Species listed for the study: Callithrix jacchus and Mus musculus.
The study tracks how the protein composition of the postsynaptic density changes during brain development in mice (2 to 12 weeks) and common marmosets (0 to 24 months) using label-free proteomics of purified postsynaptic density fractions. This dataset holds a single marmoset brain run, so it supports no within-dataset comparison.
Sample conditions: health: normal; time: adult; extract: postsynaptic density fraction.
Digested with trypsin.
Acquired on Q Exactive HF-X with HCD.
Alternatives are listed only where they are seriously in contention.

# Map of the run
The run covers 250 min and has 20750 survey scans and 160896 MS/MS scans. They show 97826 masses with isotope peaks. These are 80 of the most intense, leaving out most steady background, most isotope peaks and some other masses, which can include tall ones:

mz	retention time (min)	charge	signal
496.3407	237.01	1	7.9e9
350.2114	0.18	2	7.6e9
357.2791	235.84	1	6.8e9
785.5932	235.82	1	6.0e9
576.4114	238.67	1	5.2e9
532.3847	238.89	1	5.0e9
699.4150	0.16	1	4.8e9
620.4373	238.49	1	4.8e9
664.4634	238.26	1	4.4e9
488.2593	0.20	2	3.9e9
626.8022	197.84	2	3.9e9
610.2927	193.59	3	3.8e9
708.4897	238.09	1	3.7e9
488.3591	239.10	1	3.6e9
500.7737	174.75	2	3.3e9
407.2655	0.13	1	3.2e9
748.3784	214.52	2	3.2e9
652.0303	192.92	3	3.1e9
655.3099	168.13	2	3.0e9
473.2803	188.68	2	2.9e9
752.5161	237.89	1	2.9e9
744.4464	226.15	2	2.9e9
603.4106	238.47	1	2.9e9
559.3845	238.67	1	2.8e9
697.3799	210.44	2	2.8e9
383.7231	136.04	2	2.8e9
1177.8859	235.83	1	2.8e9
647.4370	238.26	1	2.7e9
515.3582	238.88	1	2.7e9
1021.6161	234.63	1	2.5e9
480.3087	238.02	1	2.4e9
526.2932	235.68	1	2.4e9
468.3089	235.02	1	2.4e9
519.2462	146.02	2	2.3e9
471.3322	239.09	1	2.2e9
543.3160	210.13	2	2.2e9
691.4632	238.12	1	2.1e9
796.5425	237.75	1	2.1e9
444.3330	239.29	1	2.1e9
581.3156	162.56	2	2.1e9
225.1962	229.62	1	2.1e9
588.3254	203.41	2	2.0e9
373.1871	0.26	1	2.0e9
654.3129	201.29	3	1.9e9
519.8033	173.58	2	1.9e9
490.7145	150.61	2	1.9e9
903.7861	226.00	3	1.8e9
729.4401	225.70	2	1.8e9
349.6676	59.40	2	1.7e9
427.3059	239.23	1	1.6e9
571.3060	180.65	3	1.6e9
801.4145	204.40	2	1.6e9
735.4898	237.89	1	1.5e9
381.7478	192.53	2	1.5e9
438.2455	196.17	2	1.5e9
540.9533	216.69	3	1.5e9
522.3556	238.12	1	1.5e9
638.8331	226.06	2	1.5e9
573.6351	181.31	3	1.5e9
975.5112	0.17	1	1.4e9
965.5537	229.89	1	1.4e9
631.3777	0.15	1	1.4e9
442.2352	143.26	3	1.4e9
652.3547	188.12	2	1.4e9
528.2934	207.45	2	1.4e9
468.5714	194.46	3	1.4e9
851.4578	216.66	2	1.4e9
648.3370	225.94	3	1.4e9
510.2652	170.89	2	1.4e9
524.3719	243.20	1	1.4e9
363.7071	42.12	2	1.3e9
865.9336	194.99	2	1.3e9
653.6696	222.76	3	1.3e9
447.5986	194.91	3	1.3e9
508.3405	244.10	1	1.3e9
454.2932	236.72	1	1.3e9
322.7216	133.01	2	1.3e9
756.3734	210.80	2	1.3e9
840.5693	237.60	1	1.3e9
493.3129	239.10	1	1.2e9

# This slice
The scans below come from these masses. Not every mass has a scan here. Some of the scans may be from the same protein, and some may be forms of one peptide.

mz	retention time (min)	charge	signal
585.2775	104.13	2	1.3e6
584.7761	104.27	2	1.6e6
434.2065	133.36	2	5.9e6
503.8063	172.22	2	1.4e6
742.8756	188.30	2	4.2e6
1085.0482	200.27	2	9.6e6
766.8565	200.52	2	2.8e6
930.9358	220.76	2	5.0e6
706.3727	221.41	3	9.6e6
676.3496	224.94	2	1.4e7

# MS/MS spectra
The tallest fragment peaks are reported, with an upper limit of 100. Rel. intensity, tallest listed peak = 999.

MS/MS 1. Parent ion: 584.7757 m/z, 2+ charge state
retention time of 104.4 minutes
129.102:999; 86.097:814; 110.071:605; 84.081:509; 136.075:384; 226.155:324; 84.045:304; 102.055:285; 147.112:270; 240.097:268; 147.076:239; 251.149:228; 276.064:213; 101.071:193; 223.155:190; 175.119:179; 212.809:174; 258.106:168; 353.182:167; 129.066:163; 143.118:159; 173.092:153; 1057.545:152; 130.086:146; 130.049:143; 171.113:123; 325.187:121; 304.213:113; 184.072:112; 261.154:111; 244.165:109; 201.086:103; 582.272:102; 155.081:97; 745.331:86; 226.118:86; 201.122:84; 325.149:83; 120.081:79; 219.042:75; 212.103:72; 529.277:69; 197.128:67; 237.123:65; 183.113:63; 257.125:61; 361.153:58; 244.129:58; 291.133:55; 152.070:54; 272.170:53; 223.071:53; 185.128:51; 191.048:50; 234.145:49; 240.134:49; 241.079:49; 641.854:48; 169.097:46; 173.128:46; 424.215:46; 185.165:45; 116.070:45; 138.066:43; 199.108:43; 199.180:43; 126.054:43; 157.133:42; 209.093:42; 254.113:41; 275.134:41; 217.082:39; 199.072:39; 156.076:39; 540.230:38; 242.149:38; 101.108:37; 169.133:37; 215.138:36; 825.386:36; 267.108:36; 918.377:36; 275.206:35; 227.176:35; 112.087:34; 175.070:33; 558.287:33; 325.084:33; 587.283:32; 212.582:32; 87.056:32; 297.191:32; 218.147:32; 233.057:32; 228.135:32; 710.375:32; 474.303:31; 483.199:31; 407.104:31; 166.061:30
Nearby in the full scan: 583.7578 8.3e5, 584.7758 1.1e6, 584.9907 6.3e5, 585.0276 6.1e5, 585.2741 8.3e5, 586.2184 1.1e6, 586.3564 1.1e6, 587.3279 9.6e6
Annotated peaks:
147.112 y1
261.154 y2
424.215 y3
587.283 y4
251.149 b2
483.199 b4
582.272 b5
745.331 b6
129.102 y1-H2O
130.086 y1-NH3
244.129 y2-NH3
223.155 a2
84.081 Imm-K-NH3
86.097 Imm-L/I
87.056 Imm-N
101.108 Imm-K
110.071 Imm-H
136.075 Imm-Y
Candidate: HLC(+58.01)AVYYNK
Confidence in the match: 99%

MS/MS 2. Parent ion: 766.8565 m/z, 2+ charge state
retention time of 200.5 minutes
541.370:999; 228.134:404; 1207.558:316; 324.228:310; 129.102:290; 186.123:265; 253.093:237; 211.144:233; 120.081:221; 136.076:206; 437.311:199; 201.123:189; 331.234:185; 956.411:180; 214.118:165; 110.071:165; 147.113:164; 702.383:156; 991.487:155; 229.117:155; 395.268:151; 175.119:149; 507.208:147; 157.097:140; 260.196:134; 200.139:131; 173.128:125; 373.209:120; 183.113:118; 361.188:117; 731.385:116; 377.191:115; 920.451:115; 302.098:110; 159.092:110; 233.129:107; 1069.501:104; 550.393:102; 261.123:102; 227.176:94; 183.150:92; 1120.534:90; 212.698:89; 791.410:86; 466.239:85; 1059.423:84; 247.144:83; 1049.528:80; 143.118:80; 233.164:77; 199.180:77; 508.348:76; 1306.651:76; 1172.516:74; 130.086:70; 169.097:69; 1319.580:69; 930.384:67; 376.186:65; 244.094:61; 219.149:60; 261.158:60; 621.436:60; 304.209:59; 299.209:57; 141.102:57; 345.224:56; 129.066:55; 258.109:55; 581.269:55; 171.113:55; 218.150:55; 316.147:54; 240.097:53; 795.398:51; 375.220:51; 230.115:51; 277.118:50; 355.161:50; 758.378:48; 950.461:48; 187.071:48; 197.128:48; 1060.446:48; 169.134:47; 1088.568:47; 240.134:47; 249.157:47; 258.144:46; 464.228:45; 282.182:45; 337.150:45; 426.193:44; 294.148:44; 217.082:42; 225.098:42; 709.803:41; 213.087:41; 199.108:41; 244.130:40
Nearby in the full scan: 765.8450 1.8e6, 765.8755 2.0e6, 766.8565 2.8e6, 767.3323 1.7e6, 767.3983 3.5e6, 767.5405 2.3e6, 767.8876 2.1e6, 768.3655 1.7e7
Annotated peaks:
147.113 y1
930.384 y8
1059.423 y9
1172.516 y10
1319.580 y11
214.118 b2
361.188 b3
129.102 y1-H2O
130.086 y1-NH3
376.186 y7-H2O++
186.123 a2
120.081 Imm-F
Candidate: NVFIEC(+58.01)TGTDFTK
Confidence in the match: 90%

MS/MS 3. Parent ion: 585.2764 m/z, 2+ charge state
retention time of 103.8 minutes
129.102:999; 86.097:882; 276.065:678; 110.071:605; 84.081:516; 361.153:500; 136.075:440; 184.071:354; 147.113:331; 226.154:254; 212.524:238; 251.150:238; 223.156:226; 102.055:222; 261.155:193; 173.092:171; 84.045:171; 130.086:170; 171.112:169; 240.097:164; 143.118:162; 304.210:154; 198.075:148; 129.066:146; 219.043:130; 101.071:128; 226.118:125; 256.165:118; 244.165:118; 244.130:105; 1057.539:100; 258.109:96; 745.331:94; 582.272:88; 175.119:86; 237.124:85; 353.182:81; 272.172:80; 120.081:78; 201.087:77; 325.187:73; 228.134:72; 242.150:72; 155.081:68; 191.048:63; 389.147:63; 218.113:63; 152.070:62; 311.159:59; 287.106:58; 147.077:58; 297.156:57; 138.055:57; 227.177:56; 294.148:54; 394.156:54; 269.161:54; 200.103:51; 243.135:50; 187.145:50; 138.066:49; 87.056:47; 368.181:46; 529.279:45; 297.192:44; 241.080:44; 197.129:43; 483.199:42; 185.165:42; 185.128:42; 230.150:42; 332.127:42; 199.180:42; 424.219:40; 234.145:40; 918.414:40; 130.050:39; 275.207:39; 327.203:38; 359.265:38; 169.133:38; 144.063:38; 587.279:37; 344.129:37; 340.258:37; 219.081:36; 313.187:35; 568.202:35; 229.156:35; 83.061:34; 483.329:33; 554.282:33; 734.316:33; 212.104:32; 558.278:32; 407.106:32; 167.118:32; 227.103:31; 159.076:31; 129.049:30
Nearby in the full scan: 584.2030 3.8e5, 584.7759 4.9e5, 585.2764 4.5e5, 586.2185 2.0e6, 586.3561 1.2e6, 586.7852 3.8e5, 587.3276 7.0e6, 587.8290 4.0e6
Annotated peaks:
147.113 y1
261.155 y2
424.219 y3
587.279 y4
294.148 y4++
918.414 y7
251.150 b2
483.199 b4
582.272 b5
745.331 b6
129.102 y1-H2O
130.086 y1-NH3
244.130 y2-NH3
394.156 b3-H2O
223.156 a2
332.127 internal-C(+58.01)AV
84.081 Imm-K-NH3
86.097 Imm-L/I
87.056 Imm-N
110.071 Imm-H
136.075 Imm-Y
Candidate: HLC(+58.01)AVYYNK picked at isotope +1
Confidence in the match: 80%

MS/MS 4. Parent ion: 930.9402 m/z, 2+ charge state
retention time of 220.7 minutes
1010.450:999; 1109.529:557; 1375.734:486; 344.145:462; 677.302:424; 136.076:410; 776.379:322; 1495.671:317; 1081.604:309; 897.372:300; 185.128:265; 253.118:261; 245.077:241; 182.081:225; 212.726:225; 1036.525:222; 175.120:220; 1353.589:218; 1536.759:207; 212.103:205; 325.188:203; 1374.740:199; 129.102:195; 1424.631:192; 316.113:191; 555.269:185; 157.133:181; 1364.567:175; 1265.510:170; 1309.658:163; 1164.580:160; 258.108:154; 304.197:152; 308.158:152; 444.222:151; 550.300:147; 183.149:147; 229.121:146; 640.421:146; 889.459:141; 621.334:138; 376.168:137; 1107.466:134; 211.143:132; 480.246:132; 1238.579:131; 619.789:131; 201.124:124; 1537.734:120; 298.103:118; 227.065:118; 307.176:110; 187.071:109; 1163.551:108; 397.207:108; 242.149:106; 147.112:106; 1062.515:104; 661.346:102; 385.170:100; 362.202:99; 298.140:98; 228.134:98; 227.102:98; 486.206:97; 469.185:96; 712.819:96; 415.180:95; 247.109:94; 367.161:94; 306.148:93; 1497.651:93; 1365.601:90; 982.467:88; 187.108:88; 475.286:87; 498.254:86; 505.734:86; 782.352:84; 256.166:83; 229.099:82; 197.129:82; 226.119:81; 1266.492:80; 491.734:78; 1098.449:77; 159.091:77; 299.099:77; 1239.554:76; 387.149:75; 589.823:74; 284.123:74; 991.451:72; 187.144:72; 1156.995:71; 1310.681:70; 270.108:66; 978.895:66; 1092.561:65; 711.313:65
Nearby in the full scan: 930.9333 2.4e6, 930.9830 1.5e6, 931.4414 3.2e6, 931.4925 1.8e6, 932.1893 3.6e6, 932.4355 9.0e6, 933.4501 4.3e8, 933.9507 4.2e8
Annotated peaks:
182.081 y1
253.118 y2
187.071 b2
550.300 b5
621.334 b6
782.352 b7
897.372 b8
1010.450 b9
505.734 b9++
1109.529 b10
555.269 b10++
1238.579 b11
619.789 b11++
1353.589 b12
677.302 b12++
1424.631 b13
712.819 b13++
1495.671 b14
982.467 a9
256.166 internal-AAI
258.108 internal-DAA
298.103 internal-EDA-H2O
316.113 internal-EDA
344.145 internal-VED
387.149 internal-EDAA
415.180 internal-VEDA
136.076 Imm-Y
Candidate: ADIIHAC(+58.01)DIVEDAAIAY
Confidence in the match: 99%

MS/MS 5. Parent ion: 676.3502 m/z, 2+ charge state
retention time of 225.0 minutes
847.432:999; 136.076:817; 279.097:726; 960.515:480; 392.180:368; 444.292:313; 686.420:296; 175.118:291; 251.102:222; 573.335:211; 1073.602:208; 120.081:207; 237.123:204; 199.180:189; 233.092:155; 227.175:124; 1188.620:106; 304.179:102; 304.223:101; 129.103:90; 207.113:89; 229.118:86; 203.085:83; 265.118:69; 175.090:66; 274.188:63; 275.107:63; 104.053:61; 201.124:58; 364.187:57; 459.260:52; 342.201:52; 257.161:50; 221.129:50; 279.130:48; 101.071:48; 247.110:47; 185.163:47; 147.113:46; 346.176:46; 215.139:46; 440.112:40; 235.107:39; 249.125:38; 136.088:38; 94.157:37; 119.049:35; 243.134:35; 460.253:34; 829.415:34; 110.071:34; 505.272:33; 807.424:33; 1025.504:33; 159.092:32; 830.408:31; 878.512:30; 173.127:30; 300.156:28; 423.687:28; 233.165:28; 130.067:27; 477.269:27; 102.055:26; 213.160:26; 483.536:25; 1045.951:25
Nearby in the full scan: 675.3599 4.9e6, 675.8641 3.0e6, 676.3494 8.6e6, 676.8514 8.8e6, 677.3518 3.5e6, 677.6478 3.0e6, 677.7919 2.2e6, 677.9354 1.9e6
Annotated peaks:
175.118 y1
274.188 y2
444.292 y4
573.335 y5
686.420 y6
847.432 y7
960.515 y8
1073.602 y9
1188.620 y10
279.097 b2
392.180 b3
257.161 y2-NH3
829.415 y7-H2O
830.408 y7-NH3
251.102 a2
364.187 a3
185.163 internal-LV-CO
199.180 internal-LL-CO
201.124 internal-DL-CO
213.160 internal-LV
215.139 internal-LE-CO
227.175 internal-LL
229.118 internal-DL
243.134 internal-LE
247.110 internal-LC(+58.01)-CO
275.107 internal-LC(+58.01)
300.156 internal-LEG
342.201 internal-DLL
102.055 Imm-E
136.076 Imm-Y
Candidate: YDLLC(+58.01)LEGLVR
Confidence in the match: 99%

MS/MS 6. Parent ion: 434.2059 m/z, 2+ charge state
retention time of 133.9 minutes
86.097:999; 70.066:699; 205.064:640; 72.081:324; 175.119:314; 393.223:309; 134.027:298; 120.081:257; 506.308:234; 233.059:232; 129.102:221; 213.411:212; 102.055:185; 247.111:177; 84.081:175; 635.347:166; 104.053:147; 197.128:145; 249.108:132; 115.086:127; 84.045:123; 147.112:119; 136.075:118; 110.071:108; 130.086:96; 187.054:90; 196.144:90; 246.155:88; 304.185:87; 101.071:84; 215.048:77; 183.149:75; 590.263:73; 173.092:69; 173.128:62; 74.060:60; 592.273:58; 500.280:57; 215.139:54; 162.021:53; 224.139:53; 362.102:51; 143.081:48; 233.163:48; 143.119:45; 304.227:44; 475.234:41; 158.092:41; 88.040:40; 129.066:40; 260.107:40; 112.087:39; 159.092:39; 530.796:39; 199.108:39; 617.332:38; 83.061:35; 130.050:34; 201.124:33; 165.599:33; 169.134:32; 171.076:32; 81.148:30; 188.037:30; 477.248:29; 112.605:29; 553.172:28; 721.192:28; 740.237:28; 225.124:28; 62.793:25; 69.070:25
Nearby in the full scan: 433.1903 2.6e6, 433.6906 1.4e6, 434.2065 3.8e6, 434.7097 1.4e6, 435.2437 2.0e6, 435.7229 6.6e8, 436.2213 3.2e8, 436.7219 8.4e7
Annotated peaks:
175.119 y1
246.155 y2
393.223 y3
506.308 y4
635.347 y5
233.059 b2
362.102 b3
158.092 y1-NH3
215.048 b2-H2O
134.027 a1
205.064 a2
84.045 Imm-E-H2O
86.097 Imm-L/I
102.055 Imm-E
112.087 Imm-R-NH3
120.081 Imm-F
Candidate: C(+58.01)AEIFAR
Confidence in the match: 99%

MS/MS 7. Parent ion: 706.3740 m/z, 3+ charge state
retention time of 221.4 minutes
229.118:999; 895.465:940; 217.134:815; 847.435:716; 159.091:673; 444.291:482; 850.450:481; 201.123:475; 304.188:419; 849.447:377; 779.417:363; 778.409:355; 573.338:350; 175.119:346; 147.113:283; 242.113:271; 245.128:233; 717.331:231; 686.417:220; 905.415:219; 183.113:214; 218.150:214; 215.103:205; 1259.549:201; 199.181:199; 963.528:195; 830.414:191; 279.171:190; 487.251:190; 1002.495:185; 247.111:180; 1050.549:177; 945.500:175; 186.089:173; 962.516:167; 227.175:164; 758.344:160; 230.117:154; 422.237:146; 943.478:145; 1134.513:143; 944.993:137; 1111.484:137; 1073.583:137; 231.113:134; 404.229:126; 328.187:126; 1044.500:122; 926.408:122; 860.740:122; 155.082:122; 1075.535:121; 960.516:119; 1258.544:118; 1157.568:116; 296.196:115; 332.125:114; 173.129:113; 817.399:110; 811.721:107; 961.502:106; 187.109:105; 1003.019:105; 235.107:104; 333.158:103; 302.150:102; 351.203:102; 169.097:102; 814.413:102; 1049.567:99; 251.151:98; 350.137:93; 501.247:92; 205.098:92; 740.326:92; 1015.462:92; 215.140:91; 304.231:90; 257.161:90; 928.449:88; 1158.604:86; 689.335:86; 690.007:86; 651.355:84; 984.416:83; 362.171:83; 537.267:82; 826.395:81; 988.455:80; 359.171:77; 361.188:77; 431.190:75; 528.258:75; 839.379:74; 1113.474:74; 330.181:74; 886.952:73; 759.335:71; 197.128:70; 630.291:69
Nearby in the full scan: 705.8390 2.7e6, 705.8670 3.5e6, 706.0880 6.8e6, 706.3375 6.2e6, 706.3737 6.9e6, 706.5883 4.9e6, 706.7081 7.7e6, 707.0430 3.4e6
Compared with scan 5, the neutral mass is about 765.41 Da heavier. Recurring here: scan 5's y1, y4, y5, y6, y7, y8 and y9. Shifted by that mass: that scan's b2 to 1044.500 (b9 here).
Annotated peaks:
175.119 y1
444.291 y4
573.338 y5
686.417 y6
847.435 y7
960.516 y8
1073.583 y9
895.465 y15++
944.993 y16++
1002.495 y17++
229.118 b2
328.187 b3
1044.500 b9
257.161 y2-NH3
830.414 y7-NH3
943.478 y8-NH3
886.952 y15-NH3++
201.123 a2
717.331 internal-PANRYD
945.500 y16++ M+1
Candidate: IDVPANRYDLLC(+58.01)LEGLVR
Confidence in the match: 99%

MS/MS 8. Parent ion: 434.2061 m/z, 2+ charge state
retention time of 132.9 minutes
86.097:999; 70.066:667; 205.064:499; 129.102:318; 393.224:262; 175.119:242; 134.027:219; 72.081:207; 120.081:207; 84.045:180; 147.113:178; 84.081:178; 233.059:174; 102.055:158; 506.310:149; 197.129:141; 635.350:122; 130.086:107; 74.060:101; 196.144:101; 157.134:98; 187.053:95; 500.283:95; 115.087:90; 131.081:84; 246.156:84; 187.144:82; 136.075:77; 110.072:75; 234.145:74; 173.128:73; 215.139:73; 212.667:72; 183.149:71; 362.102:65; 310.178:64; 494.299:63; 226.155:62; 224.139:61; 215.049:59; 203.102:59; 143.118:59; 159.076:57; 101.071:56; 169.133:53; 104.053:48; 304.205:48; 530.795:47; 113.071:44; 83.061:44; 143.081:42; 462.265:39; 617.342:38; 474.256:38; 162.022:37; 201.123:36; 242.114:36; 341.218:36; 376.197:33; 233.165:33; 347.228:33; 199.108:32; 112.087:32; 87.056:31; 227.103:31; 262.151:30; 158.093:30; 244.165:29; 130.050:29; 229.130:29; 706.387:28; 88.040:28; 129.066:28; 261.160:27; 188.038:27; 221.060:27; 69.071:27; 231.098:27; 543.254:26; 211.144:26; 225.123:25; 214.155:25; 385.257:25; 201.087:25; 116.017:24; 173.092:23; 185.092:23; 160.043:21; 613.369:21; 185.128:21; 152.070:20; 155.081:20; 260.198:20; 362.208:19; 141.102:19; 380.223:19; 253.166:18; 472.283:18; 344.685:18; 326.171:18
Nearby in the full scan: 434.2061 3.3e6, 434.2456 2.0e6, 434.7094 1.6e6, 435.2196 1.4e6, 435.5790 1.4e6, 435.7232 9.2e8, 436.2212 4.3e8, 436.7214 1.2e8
The same precursor as scan 6. Shared peaks include that scan's b2, b3, y1, y2, y3, y4 and y5.
Annotated peaks:
175.119 y1
246.156 y2
393.224 y3
506.310 y4
635.350 y5
706.387 y6
233.059 b2
362.102 b3
158.093 y1-NH3
229.130 y2-NH3
376.197 y3-NH3
617.342 y5-H2O
215.049 b2-H2O
134.027 a1
205.064 a2
84.045 Imm-E-H2O
86.097 Imm-L/I
102.055 Imm-E
112.087 Imm-R-NH3
120.081 Imm-F
Candidate: C(+58.01)AEIFAR
Confidence in the match: 99%

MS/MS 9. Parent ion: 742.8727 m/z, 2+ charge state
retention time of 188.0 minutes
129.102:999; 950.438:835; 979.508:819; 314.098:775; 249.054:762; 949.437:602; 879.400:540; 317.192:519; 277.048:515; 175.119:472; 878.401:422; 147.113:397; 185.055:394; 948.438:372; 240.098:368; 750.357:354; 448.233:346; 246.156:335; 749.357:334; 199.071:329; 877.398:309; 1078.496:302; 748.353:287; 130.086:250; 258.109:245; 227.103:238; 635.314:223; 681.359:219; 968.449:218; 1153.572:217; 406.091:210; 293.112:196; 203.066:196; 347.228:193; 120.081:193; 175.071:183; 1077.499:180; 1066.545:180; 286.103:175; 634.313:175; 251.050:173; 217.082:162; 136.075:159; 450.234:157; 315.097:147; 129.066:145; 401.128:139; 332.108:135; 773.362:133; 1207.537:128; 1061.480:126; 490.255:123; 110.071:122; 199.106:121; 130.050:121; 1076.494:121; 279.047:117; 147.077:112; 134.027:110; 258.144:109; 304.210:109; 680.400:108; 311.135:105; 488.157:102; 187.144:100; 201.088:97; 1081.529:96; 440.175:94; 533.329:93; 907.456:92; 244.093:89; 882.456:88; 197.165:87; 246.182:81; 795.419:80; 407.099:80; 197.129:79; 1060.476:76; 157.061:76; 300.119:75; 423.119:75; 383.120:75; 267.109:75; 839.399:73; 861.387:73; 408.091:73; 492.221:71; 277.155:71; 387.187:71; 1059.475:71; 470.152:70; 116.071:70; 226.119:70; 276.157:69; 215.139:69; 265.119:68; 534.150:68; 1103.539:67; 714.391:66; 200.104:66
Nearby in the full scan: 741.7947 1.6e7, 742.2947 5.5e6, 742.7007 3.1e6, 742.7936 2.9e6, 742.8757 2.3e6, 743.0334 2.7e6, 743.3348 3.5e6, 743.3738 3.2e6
Annotated peaks:
147.113 y1
276.157 y2
492.221 b4
839.399 b7
968.449 b8
1081.529 b9
129.102 y1-H2O
130.086 y1-NH3
258.144 y2-H2O
387.187 y3-NH3
950.438 b8-H2O
120.081 Imm-F
136.075 Imm-Y
Candidate: GRYDSFIELQEK
Confidence in the match: 90%
Probable co-eluting peptide: DC(+58.01)EQAENWMAAR [z=2] - y1 175.119, y2 246.156, b2 277.048, y3 317.192, b3 406.091, y4 448.233, b4 534.150, y5 634.313, y6 748.353, y7 877.398, y8 948.438, y9 1076.494

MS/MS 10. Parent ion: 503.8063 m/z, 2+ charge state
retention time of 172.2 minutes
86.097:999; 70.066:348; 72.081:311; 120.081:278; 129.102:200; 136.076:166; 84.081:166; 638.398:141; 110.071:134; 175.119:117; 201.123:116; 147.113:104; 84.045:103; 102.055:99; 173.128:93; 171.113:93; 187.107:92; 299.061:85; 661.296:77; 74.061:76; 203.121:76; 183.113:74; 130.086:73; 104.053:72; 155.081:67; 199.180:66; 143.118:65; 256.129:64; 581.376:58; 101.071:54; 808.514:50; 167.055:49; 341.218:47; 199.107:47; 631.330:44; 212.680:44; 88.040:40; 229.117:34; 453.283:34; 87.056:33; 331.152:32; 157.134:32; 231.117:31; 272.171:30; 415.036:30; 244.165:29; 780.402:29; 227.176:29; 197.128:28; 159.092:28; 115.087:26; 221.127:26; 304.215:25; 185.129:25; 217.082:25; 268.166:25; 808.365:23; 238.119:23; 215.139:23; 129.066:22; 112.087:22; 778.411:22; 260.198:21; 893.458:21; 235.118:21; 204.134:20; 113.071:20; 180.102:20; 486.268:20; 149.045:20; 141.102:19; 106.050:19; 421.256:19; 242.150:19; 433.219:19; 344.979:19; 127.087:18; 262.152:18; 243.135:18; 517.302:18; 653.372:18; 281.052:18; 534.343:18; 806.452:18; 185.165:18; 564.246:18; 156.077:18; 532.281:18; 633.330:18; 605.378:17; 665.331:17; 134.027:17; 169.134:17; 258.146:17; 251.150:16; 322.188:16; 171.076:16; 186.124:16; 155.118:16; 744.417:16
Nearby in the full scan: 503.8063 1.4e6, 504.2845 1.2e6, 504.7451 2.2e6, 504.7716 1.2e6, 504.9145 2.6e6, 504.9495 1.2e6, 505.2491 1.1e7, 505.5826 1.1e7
Annotated peaks:
175.119 y1
272.171 y2
581.376 y5
638.398 y6
453.283 y9++
199.107 b2
256.129 b3
238.119 b3-H2O
74.061 a1
171.113 a2
268.166 internal-PGI
70.066 Imm-P
72.081 Imm-V
86.097 Imm-L/I
112.087 Imm-R-NH3
Candidate: TPGIGPVLPR
Confidence in the match: 99%

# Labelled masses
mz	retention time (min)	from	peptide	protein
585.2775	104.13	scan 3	HLC(+58.01)AVYYNK picked at isotope +1 (uncertain)	FARSB, if the peptide is right
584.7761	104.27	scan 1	HLC(+58.01)AVYYNK	FARSB
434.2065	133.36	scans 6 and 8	C(+58.01)AEIFAR	FARSB
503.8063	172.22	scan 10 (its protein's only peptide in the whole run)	TPGIGPVLPR	FGD4 (rests on one peptide)
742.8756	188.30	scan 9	GRYDSFIELQEK	FARSB
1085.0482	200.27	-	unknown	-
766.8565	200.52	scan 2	NVFIEC(+58.01)TGTDFTK	FARSB
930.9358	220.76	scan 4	ADIIHAC(+58.01)DIVEDAAIAY	FARSB
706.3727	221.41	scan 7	IDVPANRYDLLC(+58.01)LEGLVR	FARSB
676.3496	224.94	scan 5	YDLLC(+58.01)LEGLVR	FARSB

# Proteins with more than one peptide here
- Scans 1, 2, 4, 5, 6, 7, 8 and 9: 7 peptides of Phenylalanine--tRNA ligase beta subunit (FARSB, F7HYR5). These scans cover residues 65-82, 134-145, 250-262, 356-372, 496-504 and 548-554 of its 589 residues. Scan 3 may belong here too.